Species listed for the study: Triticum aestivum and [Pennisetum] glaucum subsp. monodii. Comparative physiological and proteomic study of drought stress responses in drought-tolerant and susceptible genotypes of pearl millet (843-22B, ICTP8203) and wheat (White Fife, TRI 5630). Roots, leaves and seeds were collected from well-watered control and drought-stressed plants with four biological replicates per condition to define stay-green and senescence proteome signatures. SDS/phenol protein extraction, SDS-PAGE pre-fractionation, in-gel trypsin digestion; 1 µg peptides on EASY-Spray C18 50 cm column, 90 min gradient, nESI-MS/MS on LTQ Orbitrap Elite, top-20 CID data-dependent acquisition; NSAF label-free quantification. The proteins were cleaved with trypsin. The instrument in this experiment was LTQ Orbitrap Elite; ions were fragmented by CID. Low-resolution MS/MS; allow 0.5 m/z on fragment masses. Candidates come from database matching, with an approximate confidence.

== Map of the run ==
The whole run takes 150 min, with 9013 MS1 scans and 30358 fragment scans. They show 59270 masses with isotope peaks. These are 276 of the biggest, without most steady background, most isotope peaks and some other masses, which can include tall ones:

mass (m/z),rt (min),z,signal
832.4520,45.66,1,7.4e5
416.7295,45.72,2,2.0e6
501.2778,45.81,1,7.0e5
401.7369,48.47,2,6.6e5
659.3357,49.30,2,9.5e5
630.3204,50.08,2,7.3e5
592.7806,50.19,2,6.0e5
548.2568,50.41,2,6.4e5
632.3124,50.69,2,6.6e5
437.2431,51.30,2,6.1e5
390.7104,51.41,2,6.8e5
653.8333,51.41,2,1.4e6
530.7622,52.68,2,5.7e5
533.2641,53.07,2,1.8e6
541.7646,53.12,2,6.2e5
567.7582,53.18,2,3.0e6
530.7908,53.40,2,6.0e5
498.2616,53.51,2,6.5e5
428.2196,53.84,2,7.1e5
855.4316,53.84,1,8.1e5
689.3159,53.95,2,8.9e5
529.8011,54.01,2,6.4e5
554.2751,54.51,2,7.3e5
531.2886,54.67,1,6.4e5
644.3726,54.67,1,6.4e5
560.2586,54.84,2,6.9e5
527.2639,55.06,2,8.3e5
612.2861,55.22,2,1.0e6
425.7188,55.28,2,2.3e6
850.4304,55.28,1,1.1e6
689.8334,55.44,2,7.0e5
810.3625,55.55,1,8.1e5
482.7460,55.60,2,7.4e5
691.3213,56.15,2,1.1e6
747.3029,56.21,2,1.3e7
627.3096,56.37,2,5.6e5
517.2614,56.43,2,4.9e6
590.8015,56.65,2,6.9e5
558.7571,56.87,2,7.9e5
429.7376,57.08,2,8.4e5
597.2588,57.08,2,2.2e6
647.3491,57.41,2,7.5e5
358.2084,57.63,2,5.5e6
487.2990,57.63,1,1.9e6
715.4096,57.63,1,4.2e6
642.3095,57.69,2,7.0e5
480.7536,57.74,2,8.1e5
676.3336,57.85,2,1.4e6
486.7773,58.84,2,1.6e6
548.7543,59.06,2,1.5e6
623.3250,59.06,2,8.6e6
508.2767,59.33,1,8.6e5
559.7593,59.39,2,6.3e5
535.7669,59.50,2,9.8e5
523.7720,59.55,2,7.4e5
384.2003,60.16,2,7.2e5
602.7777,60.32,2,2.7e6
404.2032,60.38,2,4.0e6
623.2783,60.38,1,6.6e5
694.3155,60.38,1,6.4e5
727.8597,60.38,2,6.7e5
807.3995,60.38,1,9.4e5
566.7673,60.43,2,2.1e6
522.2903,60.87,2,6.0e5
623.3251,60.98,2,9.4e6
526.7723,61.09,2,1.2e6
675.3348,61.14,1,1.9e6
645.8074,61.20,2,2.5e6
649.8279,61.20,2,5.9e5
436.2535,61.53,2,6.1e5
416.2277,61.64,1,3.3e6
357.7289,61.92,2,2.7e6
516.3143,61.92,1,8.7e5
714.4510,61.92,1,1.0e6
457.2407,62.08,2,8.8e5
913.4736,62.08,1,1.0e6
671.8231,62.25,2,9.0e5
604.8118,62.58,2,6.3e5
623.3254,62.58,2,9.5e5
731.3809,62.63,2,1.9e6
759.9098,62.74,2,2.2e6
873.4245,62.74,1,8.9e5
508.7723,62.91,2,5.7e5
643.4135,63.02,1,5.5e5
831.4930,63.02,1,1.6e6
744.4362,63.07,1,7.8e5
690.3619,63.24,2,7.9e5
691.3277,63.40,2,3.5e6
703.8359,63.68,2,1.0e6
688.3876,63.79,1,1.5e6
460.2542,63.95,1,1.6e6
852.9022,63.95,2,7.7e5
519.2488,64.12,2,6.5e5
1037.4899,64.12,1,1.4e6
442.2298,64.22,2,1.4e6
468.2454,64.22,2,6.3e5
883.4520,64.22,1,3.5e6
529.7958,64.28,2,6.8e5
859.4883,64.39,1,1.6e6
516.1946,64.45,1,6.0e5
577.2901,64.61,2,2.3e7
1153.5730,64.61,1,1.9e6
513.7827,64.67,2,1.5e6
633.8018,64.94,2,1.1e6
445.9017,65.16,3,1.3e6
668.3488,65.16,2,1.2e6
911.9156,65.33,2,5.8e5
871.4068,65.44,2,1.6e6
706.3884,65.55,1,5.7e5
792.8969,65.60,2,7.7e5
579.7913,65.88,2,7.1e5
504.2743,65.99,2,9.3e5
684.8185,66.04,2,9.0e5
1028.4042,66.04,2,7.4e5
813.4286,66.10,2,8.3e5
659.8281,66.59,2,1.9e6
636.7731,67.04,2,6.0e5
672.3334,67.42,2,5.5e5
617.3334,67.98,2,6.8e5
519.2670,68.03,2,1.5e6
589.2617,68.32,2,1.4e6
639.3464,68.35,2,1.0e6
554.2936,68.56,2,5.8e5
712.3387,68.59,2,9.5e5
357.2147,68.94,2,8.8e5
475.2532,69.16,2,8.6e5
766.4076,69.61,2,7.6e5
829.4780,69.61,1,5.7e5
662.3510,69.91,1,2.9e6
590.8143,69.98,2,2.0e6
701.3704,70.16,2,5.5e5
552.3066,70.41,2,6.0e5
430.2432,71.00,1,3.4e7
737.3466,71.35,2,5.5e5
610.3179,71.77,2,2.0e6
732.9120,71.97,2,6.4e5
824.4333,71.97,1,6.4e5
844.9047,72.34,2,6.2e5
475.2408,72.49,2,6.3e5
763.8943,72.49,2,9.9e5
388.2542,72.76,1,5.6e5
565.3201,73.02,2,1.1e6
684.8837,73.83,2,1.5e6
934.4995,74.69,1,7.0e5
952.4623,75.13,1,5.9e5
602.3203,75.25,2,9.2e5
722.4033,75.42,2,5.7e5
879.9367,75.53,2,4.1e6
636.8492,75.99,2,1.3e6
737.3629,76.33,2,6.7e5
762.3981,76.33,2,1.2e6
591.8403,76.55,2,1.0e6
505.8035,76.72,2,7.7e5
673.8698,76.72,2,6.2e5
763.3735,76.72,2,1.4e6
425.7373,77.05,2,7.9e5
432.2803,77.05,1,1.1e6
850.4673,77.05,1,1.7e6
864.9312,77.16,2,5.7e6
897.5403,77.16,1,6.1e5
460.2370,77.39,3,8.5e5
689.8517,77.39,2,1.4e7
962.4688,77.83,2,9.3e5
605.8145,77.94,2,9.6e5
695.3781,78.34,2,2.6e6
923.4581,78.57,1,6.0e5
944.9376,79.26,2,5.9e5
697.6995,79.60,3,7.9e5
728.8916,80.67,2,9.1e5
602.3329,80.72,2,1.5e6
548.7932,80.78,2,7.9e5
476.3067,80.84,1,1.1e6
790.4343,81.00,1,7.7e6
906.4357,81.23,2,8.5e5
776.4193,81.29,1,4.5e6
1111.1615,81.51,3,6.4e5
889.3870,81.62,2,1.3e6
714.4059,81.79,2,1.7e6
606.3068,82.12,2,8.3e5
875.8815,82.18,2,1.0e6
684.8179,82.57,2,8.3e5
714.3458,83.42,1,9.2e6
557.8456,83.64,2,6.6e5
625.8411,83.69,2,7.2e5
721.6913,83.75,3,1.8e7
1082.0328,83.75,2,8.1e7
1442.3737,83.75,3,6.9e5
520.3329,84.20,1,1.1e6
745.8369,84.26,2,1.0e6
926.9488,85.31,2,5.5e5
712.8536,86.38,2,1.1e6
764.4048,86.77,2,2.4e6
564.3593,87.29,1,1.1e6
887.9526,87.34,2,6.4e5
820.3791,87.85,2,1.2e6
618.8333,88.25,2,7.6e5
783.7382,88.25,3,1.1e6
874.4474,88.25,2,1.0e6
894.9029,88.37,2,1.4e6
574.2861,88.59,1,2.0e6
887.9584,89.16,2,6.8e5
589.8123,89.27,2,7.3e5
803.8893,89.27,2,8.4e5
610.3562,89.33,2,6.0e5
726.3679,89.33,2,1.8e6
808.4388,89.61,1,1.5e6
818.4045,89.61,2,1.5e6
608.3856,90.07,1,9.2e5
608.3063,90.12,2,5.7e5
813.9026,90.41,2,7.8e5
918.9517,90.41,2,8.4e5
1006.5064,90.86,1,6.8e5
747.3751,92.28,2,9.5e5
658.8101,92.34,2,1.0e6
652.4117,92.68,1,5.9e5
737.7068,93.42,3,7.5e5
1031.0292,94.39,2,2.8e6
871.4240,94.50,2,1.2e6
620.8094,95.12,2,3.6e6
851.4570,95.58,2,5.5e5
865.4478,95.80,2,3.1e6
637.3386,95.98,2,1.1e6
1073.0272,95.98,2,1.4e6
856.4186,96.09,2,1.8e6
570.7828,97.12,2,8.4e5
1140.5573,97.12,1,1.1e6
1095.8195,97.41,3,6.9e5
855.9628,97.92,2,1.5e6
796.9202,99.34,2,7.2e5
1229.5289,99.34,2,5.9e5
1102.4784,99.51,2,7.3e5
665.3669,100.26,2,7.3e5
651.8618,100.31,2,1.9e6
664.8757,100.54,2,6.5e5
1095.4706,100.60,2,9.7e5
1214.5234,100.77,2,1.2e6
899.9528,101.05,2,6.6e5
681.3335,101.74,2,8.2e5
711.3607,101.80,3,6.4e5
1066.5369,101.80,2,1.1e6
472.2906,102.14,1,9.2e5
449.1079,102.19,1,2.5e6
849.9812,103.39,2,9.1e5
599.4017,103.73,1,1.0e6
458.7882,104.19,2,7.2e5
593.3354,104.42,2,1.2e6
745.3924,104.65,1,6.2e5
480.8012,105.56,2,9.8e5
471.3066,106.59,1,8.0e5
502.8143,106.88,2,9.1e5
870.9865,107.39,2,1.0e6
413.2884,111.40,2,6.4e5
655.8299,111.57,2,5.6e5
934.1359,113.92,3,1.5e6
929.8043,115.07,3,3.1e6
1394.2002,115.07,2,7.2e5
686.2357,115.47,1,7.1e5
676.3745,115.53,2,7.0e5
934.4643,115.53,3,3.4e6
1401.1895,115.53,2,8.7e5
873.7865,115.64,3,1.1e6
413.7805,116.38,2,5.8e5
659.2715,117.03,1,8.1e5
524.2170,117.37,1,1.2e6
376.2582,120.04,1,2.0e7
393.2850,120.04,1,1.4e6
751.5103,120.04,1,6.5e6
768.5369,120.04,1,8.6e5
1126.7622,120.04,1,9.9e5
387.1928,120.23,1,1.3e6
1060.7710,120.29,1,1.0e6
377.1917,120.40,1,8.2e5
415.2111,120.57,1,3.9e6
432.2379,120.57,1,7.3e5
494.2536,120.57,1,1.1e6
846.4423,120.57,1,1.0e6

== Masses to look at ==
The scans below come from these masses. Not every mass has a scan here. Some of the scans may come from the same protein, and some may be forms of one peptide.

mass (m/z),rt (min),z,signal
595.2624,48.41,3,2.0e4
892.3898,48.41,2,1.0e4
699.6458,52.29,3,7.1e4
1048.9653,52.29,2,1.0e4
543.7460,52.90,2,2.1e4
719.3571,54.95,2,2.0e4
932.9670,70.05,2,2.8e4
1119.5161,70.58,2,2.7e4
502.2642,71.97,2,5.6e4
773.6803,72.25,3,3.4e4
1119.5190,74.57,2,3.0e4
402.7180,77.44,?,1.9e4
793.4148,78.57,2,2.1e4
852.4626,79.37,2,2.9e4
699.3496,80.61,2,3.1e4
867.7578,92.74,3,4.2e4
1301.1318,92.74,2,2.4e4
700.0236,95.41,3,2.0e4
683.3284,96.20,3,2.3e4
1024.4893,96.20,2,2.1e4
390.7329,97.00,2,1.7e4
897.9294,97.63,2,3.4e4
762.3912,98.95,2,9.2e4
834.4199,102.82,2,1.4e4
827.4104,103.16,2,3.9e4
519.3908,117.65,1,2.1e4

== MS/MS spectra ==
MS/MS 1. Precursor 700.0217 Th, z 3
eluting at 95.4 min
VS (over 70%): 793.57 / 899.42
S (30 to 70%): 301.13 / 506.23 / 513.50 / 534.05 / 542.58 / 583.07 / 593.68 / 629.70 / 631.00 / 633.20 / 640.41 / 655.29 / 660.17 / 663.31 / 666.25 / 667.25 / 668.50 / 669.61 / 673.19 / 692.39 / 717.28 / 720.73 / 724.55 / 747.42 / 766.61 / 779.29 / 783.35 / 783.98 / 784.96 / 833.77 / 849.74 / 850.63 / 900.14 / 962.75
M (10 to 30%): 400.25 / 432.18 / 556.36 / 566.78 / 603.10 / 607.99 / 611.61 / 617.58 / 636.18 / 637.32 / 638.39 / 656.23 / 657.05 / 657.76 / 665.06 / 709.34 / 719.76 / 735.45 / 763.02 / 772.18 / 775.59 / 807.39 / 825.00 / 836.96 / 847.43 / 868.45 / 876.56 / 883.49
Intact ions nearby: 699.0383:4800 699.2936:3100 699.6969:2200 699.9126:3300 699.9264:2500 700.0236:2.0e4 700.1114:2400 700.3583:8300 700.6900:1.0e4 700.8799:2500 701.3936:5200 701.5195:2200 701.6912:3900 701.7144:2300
Annotation:
m/z 301.13: y3+
m/z 400.25: y4+
m/z 513.50: y5+
m/z 660.17: y6+
m/z 665.06: b6+
m/z 719.76: b13++
m/z 793.57: b14++
m/z 849.74: b15++
m/z 899.42: b16++
m/z 717.28: y7+ or y13++
Match: IGYSMITDAEEK(+43.01)GFIVPGK, tentative

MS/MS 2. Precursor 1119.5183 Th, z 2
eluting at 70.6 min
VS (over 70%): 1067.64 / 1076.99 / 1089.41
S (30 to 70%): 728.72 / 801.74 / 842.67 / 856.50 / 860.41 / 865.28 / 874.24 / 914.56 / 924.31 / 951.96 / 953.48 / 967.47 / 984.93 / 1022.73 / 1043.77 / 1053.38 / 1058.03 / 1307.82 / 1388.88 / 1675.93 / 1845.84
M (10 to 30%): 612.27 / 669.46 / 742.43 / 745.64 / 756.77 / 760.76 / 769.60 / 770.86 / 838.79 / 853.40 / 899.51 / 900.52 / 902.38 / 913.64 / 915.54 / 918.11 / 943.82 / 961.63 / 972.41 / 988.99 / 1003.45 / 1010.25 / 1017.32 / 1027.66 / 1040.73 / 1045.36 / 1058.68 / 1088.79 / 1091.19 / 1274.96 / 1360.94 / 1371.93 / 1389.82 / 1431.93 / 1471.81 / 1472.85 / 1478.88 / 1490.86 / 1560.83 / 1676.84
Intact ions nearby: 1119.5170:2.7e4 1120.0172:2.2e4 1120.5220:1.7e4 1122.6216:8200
Annotation:
m/z 1307.82: y13+
m/z 1478.88: y14+
m/z 1388.88: b12+
m/z 745.64: b13++
m/z 1560.83: b14+
m/z 1675.93: b15+
m/z 838.79: b15++
m/z 874.24: b16++
m/z 1845.84: b17+
m/z 742.43: b7-H2O+
m/z 913.64: b8-H2O+
m/z 914.56: b8-NH3+
m/z 1471.81: b13-H2O+
m/z 1472.85: b13-NH3+
m/z 915.54: b8-NH3+ isotope
m/z 1389.82: b12+ isotope
m/z 1676.84: b15+ isotope
Match: EVSSEEVK(+43.01)EKEATADAVSAES, tentative; EVSSEEVKEK(+43.01)EATADAVSAES, speculative

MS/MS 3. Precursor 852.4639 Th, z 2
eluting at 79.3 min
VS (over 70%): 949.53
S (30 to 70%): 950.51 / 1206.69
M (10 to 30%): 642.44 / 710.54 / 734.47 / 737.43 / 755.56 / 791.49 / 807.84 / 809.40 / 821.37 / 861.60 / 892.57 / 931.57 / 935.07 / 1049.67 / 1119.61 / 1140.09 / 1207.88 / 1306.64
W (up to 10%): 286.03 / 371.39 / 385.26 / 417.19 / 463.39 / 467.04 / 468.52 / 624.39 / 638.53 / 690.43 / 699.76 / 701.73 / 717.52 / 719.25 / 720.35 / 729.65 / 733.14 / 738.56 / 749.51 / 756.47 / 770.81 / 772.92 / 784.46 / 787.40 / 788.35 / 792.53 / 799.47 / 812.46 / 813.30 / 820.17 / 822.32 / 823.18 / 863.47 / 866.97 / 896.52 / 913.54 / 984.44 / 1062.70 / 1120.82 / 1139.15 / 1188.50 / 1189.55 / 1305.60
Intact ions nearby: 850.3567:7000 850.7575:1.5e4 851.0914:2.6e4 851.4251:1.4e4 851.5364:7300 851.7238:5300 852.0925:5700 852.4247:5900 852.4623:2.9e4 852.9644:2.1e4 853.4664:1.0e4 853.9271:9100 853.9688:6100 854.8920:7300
Annotation:
m/z 463.39: y5+
m/z 734.47: y8+
m/z 791.49: y9+
m/z 892.57: y10+
m/z 949.53: y11+
m/z 1062.70: y12+
m/z 1119.61: y13+
m/z 1206.69: y14+
m/z 642.44: b7+
m/z 755.56: b8+
m/z 812.46: b9+
m/z 913.54: b10+
m/z 717.52: y8-NH3+
m/z 931.57: y11-H2O+
m/z 624.39: b7-H2O+
m/z 737.43: b8-H2O+
m/z 371.39: a4+
m/z 756.47: b8+ isotope
m/z 792.53: y9+ isotope
m/z 950.51: y11+ isotope
m/z 1207.88: y14+ isotope
Match: IDGLVSGIGTGGTITGTGK, firm

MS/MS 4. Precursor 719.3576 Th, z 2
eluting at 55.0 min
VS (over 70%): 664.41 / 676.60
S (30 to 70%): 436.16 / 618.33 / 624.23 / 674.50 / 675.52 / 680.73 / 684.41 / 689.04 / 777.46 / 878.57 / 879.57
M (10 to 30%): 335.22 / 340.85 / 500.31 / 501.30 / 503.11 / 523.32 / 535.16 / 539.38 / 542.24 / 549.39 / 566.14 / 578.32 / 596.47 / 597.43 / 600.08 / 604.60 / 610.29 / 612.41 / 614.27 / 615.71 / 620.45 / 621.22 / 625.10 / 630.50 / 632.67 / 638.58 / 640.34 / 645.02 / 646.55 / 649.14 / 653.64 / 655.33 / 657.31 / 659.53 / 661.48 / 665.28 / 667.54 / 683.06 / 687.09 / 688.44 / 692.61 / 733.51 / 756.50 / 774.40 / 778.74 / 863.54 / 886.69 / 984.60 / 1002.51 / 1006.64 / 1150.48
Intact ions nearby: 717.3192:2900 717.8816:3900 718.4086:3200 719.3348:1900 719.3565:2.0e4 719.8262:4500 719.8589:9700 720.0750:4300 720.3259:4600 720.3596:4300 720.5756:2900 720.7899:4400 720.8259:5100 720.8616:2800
Annotation:
m/z 335.22: y3+
m/z 436.16: y4+
m/z 664.41: y6+
m/z 777.46: y7+
m/z 878.57: y8+
m/z 1006.64: y9+
m/z 1150.48: y11+
m/z 774.40: b8+
m/z 1002.51: b10+
m/z 542.24: b6-H2O+
m/z 665.28: y6+ isotope
m/z 879.57: y8+ isotope
Match: ATDSGQTLEVTSTK, firm

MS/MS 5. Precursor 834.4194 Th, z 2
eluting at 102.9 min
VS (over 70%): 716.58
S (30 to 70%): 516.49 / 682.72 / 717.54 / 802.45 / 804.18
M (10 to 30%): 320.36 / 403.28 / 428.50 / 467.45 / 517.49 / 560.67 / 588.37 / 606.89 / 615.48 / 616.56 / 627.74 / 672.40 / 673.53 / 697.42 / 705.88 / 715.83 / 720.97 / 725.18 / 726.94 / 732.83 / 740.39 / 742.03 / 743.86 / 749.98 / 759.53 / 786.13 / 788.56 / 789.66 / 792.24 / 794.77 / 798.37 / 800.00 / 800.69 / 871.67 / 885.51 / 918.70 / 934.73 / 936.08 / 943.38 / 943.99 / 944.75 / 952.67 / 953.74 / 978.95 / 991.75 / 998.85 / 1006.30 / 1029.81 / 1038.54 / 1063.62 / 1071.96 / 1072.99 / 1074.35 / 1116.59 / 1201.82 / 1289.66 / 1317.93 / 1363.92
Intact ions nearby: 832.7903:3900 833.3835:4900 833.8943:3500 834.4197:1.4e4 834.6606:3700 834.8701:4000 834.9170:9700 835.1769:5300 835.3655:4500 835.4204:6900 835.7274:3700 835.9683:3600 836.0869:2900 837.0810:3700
Annotation:
m/z 403.28: y3+
m/z 516.49: y4+
m/z 615.48: y5+
m/z 716.58: y6+
m/z 1201.82: y10+
m/z 732.83: y12++
m/z 467.45: b4+
m/z 952.67: b8+
m/z 697.42: a6+
m/z 517.49: y4+ isotope
m/z 717.54: y6+ isotope
m/z 953.74: b8+ isotope
Match: FGFDEENITVLLDR, firm

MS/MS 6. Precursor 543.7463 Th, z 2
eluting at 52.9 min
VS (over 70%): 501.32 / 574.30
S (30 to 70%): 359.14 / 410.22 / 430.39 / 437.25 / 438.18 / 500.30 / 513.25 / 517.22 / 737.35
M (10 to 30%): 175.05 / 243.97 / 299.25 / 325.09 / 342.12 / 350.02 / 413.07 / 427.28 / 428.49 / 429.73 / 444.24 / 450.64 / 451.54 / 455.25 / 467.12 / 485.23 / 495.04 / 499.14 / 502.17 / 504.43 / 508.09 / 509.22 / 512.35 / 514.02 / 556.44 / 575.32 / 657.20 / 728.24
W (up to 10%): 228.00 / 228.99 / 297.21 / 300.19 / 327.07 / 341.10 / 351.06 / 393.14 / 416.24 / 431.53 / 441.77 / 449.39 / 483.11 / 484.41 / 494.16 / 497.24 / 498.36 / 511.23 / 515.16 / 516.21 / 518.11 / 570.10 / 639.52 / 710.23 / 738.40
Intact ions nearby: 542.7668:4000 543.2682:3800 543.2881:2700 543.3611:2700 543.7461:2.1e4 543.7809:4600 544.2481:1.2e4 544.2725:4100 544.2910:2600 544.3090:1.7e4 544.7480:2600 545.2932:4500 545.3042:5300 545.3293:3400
Annotation:
m/z 175.05: y1+
m/z 359.14: y3+
m/z 430.39: y4+
m/z 517.22: y5+
m/z 574.30: y6+
m/z 737.35: y7+
m/z 350.02: b3+
m/z 513.25: b4+
m/z 570.10: b5+
m/z 657.20: b6+
m/z 728.24: b7+
m/z 495.04: b4-H2O+
m/z 710.23: b7-H2O+
m/z 485.23: a4+
m/z 431.53: y4+ isotope
m/z 518.11: y5+ isotope
m/z 575.32: y6+ isotope
m/z 738.40: y7+ isotope
Match: ADYYGSAPSR, firm

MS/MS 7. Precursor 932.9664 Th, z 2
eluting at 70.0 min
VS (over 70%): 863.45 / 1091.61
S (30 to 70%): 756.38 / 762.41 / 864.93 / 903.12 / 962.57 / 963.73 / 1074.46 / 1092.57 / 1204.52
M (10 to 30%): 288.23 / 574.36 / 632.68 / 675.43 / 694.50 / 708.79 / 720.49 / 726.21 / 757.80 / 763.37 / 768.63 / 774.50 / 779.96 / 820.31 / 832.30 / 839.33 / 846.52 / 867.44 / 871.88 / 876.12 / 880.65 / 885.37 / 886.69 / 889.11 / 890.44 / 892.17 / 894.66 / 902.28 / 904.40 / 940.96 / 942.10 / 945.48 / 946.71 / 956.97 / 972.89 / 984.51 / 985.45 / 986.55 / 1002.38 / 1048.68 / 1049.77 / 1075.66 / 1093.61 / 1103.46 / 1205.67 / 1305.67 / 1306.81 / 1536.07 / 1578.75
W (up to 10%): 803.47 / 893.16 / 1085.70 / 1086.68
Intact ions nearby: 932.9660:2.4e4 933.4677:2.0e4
Compared with scan 4, the neutral mass is about 427.22 Da heavier. Shared peaks include that scan's b8+ and b10+. Moved by the same mass: scan 4's y3+ to 762.41 (y6+ here), y4+ to 863.45 (y7+ here), y6+ to 1091.61 (y9+ here), y7+ to 1204.52 (y10+ here), y8+ to 1305.67 (y11+ here).
Annotation:
m/z 574.36: y4+
m/z 675.43: y5+
m/z 762.41: y6+
m/z 863.45: y7+
m/z 962.57: y8+
m/z 1091.61: y9+
m/z 1204.52: y10+
m/z 1305.67: y11+
m/z 774.50: b8+
m/z 1002.38: b10+
m/z 1103.46: b11+
m/z 945.48: y8-NH3+
m/z 756.38: b8-H2O+
m/z 885.37: b9-H2O+
m/z 984.51: b10-H2O+
m/z 288.23: y2+ or b3+
m/z 763.37: y6+ isotope
m/z 1092.57: y9+ isotope
m/z 1205.67: y10+ isotope
m/z 1306.81: y11+ isotope
Match: ATDSGQTLEVTSTK(+43.01)DLR, good

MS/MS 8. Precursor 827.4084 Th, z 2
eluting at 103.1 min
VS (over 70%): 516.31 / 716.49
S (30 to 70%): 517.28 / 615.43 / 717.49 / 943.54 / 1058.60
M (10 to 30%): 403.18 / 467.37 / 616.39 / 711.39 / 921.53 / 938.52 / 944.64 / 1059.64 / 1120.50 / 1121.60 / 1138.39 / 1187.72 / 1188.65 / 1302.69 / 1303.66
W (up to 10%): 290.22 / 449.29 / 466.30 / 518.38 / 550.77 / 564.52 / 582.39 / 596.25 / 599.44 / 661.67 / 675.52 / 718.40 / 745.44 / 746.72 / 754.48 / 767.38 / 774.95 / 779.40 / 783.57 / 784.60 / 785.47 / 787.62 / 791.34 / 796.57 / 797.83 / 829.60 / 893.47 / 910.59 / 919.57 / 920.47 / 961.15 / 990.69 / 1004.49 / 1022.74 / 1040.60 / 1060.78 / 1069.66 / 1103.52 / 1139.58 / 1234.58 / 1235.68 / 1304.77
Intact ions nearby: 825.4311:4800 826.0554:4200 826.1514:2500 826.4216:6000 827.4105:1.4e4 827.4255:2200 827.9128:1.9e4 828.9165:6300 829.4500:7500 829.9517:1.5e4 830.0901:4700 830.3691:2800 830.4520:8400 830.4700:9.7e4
Annotation:
m/z 290.22: y2+
m/z 403.18: y3+
m/z 516.31: y4+
m/z 615.43: y5+
m/z 716.49: y6+
m/z 829.60: y7+
m/z 943.54: y8+
m/z 1058.60: y9+
m/z 1187.72: y10+
m/z 1302.69: y11+
m/z 467.37: b4+
m/z 596.25: b5+
m/z 711.39: b6+
m/z 938.52: b8+
m/z 1138.39: b10+
m/z 1040.60: y9-H2O+
m/z 449.29: b4-H2O+
m/z 920.47: b8-H2O+
m/z 921.53: b8-NH3+
m/z 1120.50: b10-H2O+
m/z 1234.58: b11-NH3+
m/z 616.39: y5+ isotope
m/z 717.49: y6+ isotope
m/z 944.64: y8+ isotope
m/z 1059.64: y9+ isotope
m/z 1139.58: b10+ isotope
m/z 1188.65: y10+ isotope
m/z 1235.68: b11-NH3+ isotope
m/z 1303.66: y11+ isotope
Match: FGFDEDNITVLLDR, firm

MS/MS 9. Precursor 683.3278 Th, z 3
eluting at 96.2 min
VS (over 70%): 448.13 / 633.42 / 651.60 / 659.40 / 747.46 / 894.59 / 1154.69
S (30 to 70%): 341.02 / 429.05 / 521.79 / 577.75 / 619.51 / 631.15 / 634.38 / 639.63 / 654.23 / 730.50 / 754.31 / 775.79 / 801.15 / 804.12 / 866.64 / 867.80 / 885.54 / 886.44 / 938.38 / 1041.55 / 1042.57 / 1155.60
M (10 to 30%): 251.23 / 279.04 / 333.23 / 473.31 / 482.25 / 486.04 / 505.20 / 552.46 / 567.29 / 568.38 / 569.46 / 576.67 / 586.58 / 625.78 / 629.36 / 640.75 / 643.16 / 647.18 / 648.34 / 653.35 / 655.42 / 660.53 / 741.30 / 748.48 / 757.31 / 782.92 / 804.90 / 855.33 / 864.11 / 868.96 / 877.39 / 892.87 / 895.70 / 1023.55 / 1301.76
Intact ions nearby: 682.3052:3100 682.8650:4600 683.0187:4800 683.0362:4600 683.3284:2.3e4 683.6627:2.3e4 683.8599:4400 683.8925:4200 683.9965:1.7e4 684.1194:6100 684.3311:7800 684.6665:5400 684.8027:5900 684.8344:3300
Annotation:
m/z 333.23: y3+
m/z 619.51: y5+
m/z 747.46: y7+
m/z 894.59: y8+
m/z 775.79: y15++
m/z 804.12: y16++
m/z 885.54: y17++
m/z 653.35: b6+
m/z 486.04: b9++
m/z 1041.55: b10+
m/z 1154.69: b11+
m/z 577.75: b11++
m/z 1301.76: b12+
m/z 651.60: b12++
m/z 801.15: b15++
m/z 1023.55: b10-H2O+
m/z 251.23: a2+
m/z 568.38: a5+
m/z 448.13: y4+ or y8++
m/z 748.48: y7+ isotope
m/z 895.70: y8+ isotope
m/z 1042.57: b10+ isotope
m/z 1155.60: b11+ isotope
Match: MFYGPGGPYALFAGK(+43.01)DASR, good

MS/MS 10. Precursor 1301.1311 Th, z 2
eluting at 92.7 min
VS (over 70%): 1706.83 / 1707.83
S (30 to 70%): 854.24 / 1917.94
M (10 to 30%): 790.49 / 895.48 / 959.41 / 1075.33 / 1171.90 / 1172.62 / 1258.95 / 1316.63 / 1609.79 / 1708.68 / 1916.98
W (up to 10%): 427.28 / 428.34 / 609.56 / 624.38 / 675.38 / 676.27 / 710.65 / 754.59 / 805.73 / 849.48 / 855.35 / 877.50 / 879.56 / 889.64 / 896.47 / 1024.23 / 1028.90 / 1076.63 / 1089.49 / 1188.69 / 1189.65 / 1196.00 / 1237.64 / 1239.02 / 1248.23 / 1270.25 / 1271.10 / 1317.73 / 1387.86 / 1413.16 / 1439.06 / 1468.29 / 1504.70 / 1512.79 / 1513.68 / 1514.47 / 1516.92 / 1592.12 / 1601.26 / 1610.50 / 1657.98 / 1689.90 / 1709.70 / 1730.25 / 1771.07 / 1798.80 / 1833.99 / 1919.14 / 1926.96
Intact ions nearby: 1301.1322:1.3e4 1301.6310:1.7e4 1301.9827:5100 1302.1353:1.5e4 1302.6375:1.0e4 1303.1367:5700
Annotation:
m/z 675.38: y5+
m/z 790.49: y6+
m/z 1075.33: y9+
m/z 1188.69: y10+
m/z 1316.63: y11+
m/z 1512.79: y13+
m/z 1609.79: y14+
m/z 1706.83: y15+
m/z 854.24: y15++
m/z 1916.98: y17+
m/z 959.41: y17++
m/z 1171.90: y21++
m/z 895.48: b8+
m/z 1089.49: b10+
m/z 1926.96: b18+
m/z 1689.90: y15-NH3+
m/z 877.50: b8-H2O+
m/z 676.27: y5+ isotope
m/z 896.47: b8+ isotope
m/z 1189.65: y10+ isotope
m/z 1317.73: y11+ isotope
m/z 1513.68: y13+ isotope
m/z 1707.83: y15+ isotope
Match: EEPEAEPLPPPVQLGEVDEEELR, firm

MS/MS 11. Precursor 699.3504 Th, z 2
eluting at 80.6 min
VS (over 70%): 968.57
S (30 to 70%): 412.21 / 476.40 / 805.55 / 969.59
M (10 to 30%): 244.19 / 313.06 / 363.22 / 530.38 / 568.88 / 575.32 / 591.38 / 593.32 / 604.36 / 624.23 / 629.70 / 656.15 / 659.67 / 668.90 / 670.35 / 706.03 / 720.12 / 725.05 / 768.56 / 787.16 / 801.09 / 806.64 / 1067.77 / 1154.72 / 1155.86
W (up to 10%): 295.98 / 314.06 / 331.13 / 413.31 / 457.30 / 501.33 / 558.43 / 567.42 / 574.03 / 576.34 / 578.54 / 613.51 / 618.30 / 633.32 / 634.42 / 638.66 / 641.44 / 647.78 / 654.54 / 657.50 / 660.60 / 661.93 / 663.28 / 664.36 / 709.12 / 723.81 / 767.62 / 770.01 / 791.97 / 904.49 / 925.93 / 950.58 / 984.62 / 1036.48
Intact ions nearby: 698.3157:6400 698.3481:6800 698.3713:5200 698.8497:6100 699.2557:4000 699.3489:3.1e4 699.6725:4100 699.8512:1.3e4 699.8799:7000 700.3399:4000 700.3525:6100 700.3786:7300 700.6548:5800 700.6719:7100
Annotation:
m/z 363.22: y3+
m/z 476.40: y4+
m/z 591.38: y5+
m/z 805.55: y7+
m/z 968.57: y8+
m/z 1067.77: y9+
m/z 1154.72: y10+
m/z 244.19: b2+
m/z 331.13: b3+
m/z 593.32: b5+
m/z 950.58: y8-H2O+
m/z 412.21: b4-H2O+
m/z 575.32: b5-H2O+
m/z 904.49: b8-H2O+
m/z 806.64: y7+ isotope
m/z 969.59: y8+ isotope
m/z 1155.86: y10+ isotope
Match: DQSVYLTDLSTR, firm

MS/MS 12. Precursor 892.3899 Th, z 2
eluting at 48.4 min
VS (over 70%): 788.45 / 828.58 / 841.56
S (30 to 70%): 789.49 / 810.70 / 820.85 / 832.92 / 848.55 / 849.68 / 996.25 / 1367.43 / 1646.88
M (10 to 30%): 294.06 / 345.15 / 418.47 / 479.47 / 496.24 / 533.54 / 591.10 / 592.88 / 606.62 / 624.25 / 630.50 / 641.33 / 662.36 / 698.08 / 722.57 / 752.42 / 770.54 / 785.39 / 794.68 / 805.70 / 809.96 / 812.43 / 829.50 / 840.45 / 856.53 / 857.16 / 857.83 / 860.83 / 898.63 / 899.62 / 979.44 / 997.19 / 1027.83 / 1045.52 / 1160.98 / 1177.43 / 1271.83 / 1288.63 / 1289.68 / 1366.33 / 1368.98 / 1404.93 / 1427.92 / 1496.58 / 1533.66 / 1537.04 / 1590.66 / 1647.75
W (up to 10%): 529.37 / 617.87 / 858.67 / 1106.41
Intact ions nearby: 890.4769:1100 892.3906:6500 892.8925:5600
Annotation:
m/z 418.47: y4+
m/z 533.54: y5+
m/z 788.45: y8+
m/z 1045.52: y10+
m/z 1288.63: y12+
m/z 1646.88: y16+
m/z 496.24: b5+
m/z 624.25: b6+
m/z 996.25: b9+
m/z 770.54: y8-H2O+
m/z 898.63: y9-H2O+
m/z 899.62: y9-NH3+
m/z 979.44: b9-NH3+
m/z 1177.43: b11-NH3+
m/z 840.45: a8+
m/z 789.49: y8+ isotope
m/z 997.19: b9+ isotope
m/z 1647.75: y16+ isotope
Match: HGGEDQDEQPTGDGLTK, firm

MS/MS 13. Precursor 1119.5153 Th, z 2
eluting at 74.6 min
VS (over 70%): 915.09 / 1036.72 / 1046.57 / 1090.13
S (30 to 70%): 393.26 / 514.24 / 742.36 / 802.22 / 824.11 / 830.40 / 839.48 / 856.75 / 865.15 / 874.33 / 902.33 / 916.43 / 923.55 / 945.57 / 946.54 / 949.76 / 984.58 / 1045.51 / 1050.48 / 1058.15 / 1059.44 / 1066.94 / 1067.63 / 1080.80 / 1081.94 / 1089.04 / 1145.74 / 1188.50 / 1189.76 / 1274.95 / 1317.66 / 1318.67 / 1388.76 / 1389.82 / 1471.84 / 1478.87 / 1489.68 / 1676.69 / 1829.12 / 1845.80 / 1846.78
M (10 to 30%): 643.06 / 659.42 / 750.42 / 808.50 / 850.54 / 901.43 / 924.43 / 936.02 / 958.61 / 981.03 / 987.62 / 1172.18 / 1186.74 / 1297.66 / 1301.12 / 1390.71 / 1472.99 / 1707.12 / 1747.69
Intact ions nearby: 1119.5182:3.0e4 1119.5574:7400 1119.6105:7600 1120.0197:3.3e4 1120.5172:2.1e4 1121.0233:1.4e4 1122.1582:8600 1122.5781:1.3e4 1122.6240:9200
Annotation:
m/z 393.26: y4+
m/z 850.54: y9+
m/z 1050.48: y11+
m/z 1478.87: y14+
m/z 1707.12: y16+
m/z 1188.50: b10+
m/z 1317.66: b11+
m/z 659.42: b11++
m/z 1388.76: b12+
m/z 1489.68: b13+
m/z 1845.80: b17+
m/z 514.24: b5-H2O+
m/z 643.06: b6-H2O+
m/z 742.36: b7-H2O+
m/z 1318.67: b11+ isotope
m/z 1389.82: b12+ isotope
m/z 1846.78: b17+ isotope
Match: EVSSEEVKEK(+43.01)EATADAVSAES, tentative

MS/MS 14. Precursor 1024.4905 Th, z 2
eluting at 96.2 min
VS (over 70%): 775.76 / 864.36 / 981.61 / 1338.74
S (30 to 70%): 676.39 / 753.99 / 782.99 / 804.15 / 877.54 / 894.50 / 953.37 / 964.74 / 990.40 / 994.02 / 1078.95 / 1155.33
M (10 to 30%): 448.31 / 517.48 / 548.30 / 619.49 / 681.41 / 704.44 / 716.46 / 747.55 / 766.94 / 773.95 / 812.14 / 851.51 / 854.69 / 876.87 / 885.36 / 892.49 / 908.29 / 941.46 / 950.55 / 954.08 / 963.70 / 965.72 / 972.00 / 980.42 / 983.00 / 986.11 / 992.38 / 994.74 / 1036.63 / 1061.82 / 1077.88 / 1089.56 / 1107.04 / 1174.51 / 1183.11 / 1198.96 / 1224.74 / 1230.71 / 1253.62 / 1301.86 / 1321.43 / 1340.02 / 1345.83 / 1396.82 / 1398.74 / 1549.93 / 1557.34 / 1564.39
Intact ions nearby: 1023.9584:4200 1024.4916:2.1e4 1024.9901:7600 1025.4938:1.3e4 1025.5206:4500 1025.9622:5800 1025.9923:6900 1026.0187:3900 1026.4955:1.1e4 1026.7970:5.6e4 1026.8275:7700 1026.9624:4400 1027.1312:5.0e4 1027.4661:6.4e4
Same neutral mass as scan 9, at another charge and at about the same time. Shared peaks include that scan's y5+, y7+, y8+, y15++ and y16++.
Annotation:
m/z 448.31: y4+
m/z 619.49: y5+
m/z 676.39: y6+
m/z 747.55: y7+
m/z 894.50: y8+
m/z 1338.74: y12+
m/z 1549.93: y15+
m/z 775.76: y15++
m/z 804.15: y16++
Match: MFYGPGGPYALFAGK(+43.01)DASR, good

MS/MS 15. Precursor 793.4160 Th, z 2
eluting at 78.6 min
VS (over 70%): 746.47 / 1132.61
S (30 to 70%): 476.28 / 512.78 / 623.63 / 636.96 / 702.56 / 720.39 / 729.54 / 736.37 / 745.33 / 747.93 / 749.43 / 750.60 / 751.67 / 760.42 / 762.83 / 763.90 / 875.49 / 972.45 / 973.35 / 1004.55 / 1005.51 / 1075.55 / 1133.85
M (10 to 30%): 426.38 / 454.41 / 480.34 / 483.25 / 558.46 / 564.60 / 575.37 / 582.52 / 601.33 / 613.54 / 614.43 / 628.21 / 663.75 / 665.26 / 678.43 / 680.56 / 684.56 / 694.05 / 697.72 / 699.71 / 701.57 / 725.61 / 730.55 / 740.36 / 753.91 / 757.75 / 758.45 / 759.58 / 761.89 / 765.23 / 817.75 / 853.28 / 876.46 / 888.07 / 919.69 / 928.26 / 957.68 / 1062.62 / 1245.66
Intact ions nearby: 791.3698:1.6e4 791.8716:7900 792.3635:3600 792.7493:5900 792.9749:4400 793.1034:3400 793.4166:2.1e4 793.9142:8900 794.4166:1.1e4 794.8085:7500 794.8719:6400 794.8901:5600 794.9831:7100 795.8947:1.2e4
Annotation:
m/z 476.28: y4+
m/z 575.37: y5+
m/z 746.47: y7+
m/z 875.49: y8+
m/z 1004.55: y9+
m/z 1075.55: y10+
m/z 1132.61: y11+
m/z 1245.66: y12+
m/z 623.63: y12++
m/z 765.23: y15++
m/z 454.41: b5+
m/z 582.52: b7+
m/z 426.38: a5+
m/z 876.46: y8+ isotope
m/z 1005.51: y9+ isotope
Match: GLGLLGAEEGNVAETR, firm

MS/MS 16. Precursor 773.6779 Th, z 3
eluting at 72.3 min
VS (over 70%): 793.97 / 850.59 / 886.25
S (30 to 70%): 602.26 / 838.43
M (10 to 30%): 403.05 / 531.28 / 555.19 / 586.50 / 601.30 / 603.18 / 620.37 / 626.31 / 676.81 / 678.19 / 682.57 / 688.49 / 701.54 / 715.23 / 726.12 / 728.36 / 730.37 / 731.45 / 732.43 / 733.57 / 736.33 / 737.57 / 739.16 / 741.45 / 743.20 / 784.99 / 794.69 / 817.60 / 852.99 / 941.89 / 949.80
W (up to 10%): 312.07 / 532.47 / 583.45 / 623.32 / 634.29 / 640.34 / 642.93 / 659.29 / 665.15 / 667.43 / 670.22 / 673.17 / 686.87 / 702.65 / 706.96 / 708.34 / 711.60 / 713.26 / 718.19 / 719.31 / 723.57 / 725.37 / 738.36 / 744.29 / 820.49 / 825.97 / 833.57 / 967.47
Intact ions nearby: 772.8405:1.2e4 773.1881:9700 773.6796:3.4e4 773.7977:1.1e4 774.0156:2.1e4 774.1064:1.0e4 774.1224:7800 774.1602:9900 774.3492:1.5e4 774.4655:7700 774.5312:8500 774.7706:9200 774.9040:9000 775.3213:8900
Annotation:
m/z 312.07: y2+
m/z 555.19: y5+
m/z 626.31: y6+
m/z 838.43: y8+
m/z 967.47: y9+
m/z 601.30: y11++
m/z 708.34: y13++
m/z 793.97: y15++
m/z 850.59: y16++
m/z 886.25: y17++
m/z 620.37: b5+
m/z 820.49: y8-H2O+
m/z 531.28: b4-H2O+
m/z 602.26: b5-H2O+
m/z 741.45: y7+ or b13++
m/z 603.18: b5-H2O+ isotope
Match: EYQQALGNVDAYEPDAAGDHR, firm

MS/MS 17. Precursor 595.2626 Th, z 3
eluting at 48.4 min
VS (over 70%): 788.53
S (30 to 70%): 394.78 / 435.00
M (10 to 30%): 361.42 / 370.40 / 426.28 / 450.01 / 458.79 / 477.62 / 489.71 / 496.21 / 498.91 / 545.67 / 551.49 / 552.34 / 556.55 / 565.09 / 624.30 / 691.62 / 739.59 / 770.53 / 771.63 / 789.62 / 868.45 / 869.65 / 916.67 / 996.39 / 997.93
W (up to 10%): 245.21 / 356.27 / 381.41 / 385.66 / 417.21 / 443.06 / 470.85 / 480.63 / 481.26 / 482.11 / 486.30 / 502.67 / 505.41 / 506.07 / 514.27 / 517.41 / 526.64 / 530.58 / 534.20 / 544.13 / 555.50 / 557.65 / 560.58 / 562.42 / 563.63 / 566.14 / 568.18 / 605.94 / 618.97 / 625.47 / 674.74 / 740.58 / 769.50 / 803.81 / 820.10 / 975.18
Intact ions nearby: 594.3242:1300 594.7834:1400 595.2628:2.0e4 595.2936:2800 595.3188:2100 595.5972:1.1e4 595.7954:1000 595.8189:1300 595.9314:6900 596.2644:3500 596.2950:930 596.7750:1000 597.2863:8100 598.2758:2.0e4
Same neutral mass as scan 12, in a different charge state and at about the same time. The peaks in common include that scan's b5+, b6+, b9+ and y8+.
Annotation:
m/z 361.42: y3+
m/z 691.62: y7+
m/z 788.53: y8+
m/z 394.78: y8++
m/z 916.67: y9+
m/z 458.79: y9++
m/z 381.41: b4+
m/z 496.21: b5+
m/z 624.30: b6+
m/z 370.40: b7++
m/z 868.45: b8+
m/z 435.00: b8++
m/z 996.39: b9+
m/z 498.91: b9++
m/z 625.47: b6+ isotope
m/z 789.62: y8+ isotope
m/z 869.65: b8+ isotope
Match: HGGEDQDEQPTGDGLTK, firm

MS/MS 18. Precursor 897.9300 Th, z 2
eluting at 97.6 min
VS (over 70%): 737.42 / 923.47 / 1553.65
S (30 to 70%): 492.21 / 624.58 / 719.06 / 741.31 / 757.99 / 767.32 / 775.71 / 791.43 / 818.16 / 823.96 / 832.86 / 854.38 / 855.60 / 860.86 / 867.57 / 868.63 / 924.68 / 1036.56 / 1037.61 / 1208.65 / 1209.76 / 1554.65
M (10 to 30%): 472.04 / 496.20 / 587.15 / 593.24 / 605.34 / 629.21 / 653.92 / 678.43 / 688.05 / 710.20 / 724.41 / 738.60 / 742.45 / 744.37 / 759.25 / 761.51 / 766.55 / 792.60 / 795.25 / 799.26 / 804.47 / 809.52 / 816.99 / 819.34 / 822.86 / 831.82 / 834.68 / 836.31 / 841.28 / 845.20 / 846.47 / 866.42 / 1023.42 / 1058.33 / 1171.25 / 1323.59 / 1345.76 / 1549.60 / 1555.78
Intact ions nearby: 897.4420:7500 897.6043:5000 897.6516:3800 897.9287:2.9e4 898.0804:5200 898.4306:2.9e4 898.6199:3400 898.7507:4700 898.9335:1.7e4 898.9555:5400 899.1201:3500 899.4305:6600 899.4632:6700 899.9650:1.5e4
Annotation:
m/z 496.20: y5+
m/z 737.42: y8+
m/z 866.42: y9+
m/z 923.47: y10+
m/z 1036.56: y11+
m/z 1208.65: y13+
m/z 1323.59: y14+
m/z 1553.65: y16+
m/z 841.28: y17++
m/z 472.04: b4+
m/z 587.15: b5+
m/z 759.25: b7+
m/z 1058.33: b10+
m/z 1549.60: b15+
m/z 741.31: b7-H2O+
m/z 854.38: b8-H2O+
m/z 738.60: y8+ isotope
m/z 1037.61: y11+ isotope
m/z 1209.76: y13+ isotope
m/z 1554.65: y16+ isotope
Match: LQDDDGDLGELGAHLIGG, firm

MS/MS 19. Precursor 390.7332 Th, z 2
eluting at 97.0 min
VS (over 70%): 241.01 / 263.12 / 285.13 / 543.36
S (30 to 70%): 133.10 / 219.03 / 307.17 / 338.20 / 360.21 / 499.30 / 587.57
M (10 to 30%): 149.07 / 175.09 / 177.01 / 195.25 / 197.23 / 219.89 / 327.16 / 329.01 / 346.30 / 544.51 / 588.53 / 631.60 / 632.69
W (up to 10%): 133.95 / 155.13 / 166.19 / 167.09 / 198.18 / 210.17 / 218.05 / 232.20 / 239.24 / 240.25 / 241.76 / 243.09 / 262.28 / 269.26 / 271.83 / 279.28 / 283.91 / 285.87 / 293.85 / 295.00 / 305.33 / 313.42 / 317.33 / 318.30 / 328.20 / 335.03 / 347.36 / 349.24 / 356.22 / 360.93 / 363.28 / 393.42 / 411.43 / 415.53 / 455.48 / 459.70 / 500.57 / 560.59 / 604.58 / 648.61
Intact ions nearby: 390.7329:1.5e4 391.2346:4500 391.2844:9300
Annotation: none made
Match: no reliable match

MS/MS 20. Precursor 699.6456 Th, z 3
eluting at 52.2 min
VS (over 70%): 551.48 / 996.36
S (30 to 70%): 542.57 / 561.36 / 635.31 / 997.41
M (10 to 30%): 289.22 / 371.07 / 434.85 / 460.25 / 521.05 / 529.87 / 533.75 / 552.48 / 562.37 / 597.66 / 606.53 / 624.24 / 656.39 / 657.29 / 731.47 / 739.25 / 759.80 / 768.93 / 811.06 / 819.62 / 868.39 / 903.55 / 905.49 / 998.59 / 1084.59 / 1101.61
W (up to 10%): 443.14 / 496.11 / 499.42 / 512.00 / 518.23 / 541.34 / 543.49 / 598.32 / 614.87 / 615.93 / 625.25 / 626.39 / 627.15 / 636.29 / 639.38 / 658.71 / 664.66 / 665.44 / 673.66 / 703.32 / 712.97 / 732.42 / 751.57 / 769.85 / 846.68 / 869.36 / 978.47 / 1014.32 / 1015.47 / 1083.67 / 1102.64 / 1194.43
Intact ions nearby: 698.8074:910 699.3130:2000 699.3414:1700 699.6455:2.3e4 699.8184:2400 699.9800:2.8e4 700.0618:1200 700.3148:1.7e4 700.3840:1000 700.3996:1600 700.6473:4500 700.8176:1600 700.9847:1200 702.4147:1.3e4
Relative to scan 17, this peptide measures about 313.15 Da heavier. Shared peaks include that scan's b5+, b6+, b8+, b8++ and b9+. Moved by the same mass, divided by the ion's charge: that scan's y8+ to 1101.61 (y10+ here), y8++ to 551.48 (y10++ here).
Annotation:
m/z 289.22: y2+
m/z 460.25: y3+
m/z 561.36: y4+
m/z 731.47: y6+
m/z 903.55: y8+
m/z 1101.61: y10+
m/z 551.48: y10++
m/z 635.31: y17+++
m/z 496.11: b5+
m/z 624.24: b6+
m/z 739.25: b7+
m/z 868.39: b8+
m/z 434.85: b8++
m/z 996.36: b9+
m/z 1194.43: b11+
m/z 626.39: b12++
m/z 768.93: b15++
m/z 819.62: b16++
m/z 656.39: y5-H2O+
m/z 1083.67: y10-H2O+
m/z 1084.59: y10-NH3+
m/z 542.57: y10-H2O++
m/z 606.53: y11-H2O++
m/z 978.47: b9-H2O+
m/z 703.32: b14-H2O++
m/z 759.80: b15-H2O++
m/z 597.66: b11++ or b17-H2O+++
m/z 562.37: y4+ isotope
m/z 625.25: b6+ isotope
m/z 732.42: y6+ isotope
m/z 869.36: b8+ isotope
m/z 997.41: b9+ isotope
m/z 1102.64: y10+ isotope
Match: HGGEDQDEQPTGDGLTK(+43.01)NR, good

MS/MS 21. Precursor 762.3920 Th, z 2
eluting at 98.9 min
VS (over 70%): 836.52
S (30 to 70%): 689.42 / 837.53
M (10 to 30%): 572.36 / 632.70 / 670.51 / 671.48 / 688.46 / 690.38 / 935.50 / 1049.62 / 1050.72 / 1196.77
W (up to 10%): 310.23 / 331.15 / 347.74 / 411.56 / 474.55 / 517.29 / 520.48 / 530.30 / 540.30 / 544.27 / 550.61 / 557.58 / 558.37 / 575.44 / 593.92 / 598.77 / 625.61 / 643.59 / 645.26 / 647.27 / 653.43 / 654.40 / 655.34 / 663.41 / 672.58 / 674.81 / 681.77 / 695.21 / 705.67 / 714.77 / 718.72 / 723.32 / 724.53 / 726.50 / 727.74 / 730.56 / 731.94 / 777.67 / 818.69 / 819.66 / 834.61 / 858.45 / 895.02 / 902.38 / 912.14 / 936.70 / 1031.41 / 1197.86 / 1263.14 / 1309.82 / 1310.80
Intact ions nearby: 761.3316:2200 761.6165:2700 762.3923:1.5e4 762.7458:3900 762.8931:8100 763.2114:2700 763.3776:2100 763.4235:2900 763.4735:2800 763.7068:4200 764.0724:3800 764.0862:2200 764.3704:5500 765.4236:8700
Annotation:
m/z 331.15: y3+
m/z 517.29: y5+
m/z 632.70: y6+
m/z 689.42: y7+
m/z 836.52: y8+
m/z 935.50: y9+
m/z 1049.62: y10+
m/z 1196.77: y11+
m/z 1309.82: y12+
m/z 655.34: y12++
m/z 688.46: b6+
m/z 310.23: b3-H2O+
m/z 572.36: b5-NH3+
m/z 670.51: b6-H2O+
m/z 671.48: b6-NH3+
m/z 818.69: b7-NH3+
m/z 672.58: b6-NH3+ isotope
m/z 690.38: y7+ isotope
m/z 819.66: b7-NH3+ isotope
m/z 837.53: y8+ isotope
m/z 1050.72: y10+ isotope
m/z 1197.86: y11+ isotope
m/z 1310.80: y12+ isotope
Match: LTLFNVFGDDASPK, firm

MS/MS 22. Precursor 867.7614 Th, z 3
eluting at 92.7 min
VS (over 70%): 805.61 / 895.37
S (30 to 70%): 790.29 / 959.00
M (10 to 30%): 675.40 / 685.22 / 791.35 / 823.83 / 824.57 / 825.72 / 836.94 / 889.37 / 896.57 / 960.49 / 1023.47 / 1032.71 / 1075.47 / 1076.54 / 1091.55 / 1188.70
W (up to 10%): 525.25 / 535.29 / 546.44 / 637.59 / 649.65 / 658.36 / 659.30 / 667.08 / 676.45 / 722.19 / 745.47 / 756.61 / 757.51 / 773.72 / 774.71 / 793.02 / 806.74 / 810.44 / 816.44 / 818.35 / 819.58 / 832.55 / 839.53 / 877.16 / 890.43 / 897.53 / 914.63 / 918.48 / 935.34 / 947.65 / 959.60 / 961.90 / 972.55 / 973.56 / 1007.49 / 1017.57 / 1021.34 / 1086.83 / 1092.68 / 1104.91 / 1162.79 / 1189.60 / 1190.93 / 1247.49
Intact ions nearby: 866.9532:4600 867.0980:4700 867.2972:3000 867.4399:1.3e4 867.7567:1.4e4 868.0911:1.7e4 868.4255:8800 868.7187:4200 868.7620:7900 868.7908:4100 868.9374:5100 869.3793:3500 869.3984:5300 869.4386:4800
Same neutral mass as scan 10, in a different charge state and at about the same time. The peaks in common include scan 10's b8+, y5+, y6+, y9+ and y17++.
Annotation:
m/z 675.40: y5+
m/z 790.29: y6+
m/z 889.37: y7+
m/z 1075.47: y9+
m/z 805.61: y14++
m/z 959.00: y17++
m/z 1023.47: y18++
m/z 685.22: b6+
m/z 895.37: b8+
m/z 676.45: y5+ isotope
m/z 791.35: y6+ isotope
m/z 890.43: y7+ isotope
m/z 896.57: b8+ isotope
m/z 1076.54: y9+ isotope
Match: EEPEAEPLPPPVQLGEVDEEELR, firm

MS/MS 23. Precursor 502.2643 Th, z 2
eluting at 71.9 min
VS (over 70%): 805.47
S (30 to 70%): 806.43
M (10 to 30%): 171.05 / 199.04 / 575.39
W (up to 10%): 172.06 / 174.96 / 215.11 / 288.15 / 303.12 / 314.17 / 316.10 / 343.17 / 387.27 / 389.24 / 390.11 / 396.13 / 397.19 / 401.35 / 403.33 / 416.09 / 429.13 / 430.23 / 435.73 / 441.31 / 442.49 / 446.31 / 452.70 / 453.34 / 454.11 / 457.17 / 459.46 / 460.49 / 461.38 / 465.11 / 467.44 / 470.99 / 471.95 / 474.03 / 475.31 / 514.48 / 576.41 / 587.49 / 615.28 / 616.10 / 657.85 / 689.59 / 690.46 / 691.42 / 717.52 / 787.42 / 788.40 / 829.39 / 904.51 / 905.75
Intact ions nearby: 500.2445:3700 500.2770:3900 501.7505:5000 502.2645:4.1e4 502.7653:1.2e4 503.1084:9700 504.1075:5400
Annotation:
m/z 174.96: y1+
m/z 389.24: y3+
m/z 575.39: y4+
m/z 690.46: y5+
m/z 805.47: y6+
m/z 904.51: y7+
m/z 452.70: y7++
m/z 199.04: b2+
m/z 314.17: b3+
m/z 429.13: b4+
m/z 615.28: b5+
m/z 787.42: y6-H2O+
m/z 171.05: a2+
m/z 390.11: y3+ isotope
m/z 576.41: y4+ isotope
m/z 616.10: b5+ isotope
m/z 691.42: y5+ isotope
m/z 806.43: y6+ isotope
Match: VVDDWTIR, firm

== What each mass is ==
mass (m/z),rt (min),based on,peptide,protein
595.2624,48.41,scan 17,HGGEDQDEQPTGDGLTK,Peptidase C14 caspase domain-containing protein (A0A9R1JVK9)
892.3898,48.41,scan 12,HGGEDQDEQPTGDGLTK,Peptidase C14 caspase domain-containing protein (A0A9R1JVK9)
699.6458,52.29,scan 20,HGGEDQDEQPTGDGLTK(+43.01)NR,Peptidase C14 caspase domain-containing protein (A0A9R1JVK9)
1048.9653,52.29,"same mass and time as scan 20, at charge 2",HGGEDQDEQPTGDGLTK(+43.01)NR,Peptidase C14 caspase domain-containing protein (A0A9R1JVK9)
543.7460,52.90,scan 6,ADYYGSAPSR,Glabrous enhancer-binding protein-like DBD domain-containing protein (A0A3B6TG13)
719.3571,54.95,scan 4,ATDSGQTLEVTSTK,DNA-directed RNA polymerase RpoA/D/Rpb3-type domain-containing protein (A0A9R1KZ95)
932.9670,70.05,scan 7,ATDSGQTLEVTSTK(+43.01)DLR,DNA-directed RNA polymerase RpoA/D/Rpb3-type domain-containing protein (A0A9R1KZ95)
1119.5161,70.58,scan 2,EVSSEEVK(+43.01)EKEATADAVSAES (site uncertain),Cytochrome b5 heme-binding domain-containing protein (A0A9R1DCA3)
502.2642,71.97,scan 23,VVDDWTIR,"Probable glucan 1,3-alpha-glucosidase (A0A3B6HSC4)"
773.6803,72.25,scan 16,EYQQALGNVDAYEPDAAGDHR,DNA-directed RNA polymerase RpoA/D/Rpb3-type domain-containing protein (A0A9R1KZ95)
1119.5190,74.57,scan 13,EVSSEEVKEK(+43.01)EATADAVSAES (only a guess),"Cytochrome b5 heme-binding domain-containing protein (A0A9R1DCA3), if the peptide is right"
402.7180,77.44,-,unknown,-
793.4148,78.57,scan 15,GLGLLGAEEGNVAETR,Glabrous enhancer-binding protein-like DBD domain-containing protein (A0A3B6TG13)
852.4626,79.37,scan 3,IDGLVSGIGTGGTITGTGK,CYS1
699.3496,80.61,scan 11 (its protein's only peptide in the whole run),DQSVYLTDLSTR,Transducin/WD40 repeat-like superfamily protein (A0A9R1H3Q5) (rests on one peptide)
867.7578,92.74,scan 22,EEPEAEPLPPPVQLGEVDEEELR,Cytochrome b5 heme-binding domain-containing protein (A0A9R1DCA3)
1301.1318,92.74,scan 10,EEPEAEPLPPPVQLGEVDEEELR,Cytochrome b5 heme-binding domain-containing protein (A0A9R1DCA3)
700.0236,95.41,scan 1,IGYSMITDAEEK(+43.01)GFIVPGK (only a guess),"CYS1, if the peptide is right"
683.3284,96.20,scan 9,MFYGPGGPYALFAGK(+43.01)DASR,Cytochrome b5 heme-binding domain-containing protein (A0A9R1DCA3)
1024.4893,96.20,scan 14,MFYGPGGPYALFAGK(+43.01)DASR,Cytochrome b5 heme-binding domain-containing protein (A0A9R1DCA3)
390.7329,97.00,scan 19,unknown,-
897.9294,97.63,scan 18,LQDDDGDLGELGAHLIGG,DNA-directed RNA polymerase RpoA/D/Rpb3-type domain-containing protein (A0A9R1KZ95)
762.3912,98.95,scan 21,LTLFNVFGDDASPK,Peptidase C14 caspase domain-containing protein (A0A9R1JVK9)
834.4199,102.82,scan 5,FGFDEENITVLLDR,Peptidase C14 caspase domain-containing protein (A0A9R1JVK9)
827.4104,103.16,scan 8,FGFDEDNITVLLDR,a variant or close relative of Peptidase C14 caspase domain-containing protein (A0A9R1JVK9)
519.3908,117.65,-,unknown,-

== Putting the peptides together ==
- Scans 2, 9, 10, 14 and 22: 3 peptides of Cytochrome b5 heme-binding domain-containing protein (CFC21_006617, A0A9R1DCA3, Triticum aestivum). These scans cover residues 55-77, 104-122 and 205-225 of its 225 residues. Scan 13 may belong here too.
- Scans 4, 7, 16 and 18: 4 peptides of DNA-directed RNA polymerase RpoA/D/Rpb3-type domain-containing protein (CFC21_077111, A0A9R1KZ95, Triticum aestivum). These scans cover residues 116-132, 146-166 and 346-363 of its 363 residues.
- Scans 5, 8, 12, 17, 20 and 21: 5 peptides of Peptidase C14 caspase domain-containing protein (LOC100415872, A0A9R1JVK9, Triticum aestivum) or of its close relatives.
- Scans 6 and 15: 2 peptides of Glabrous enhancer-binding protein-like DBD domain-containing protein (LOC123166625, A0A3B6TG13, Triticum aestivum). These scans cover residues 59-68 and 262-277 of its 312 residues.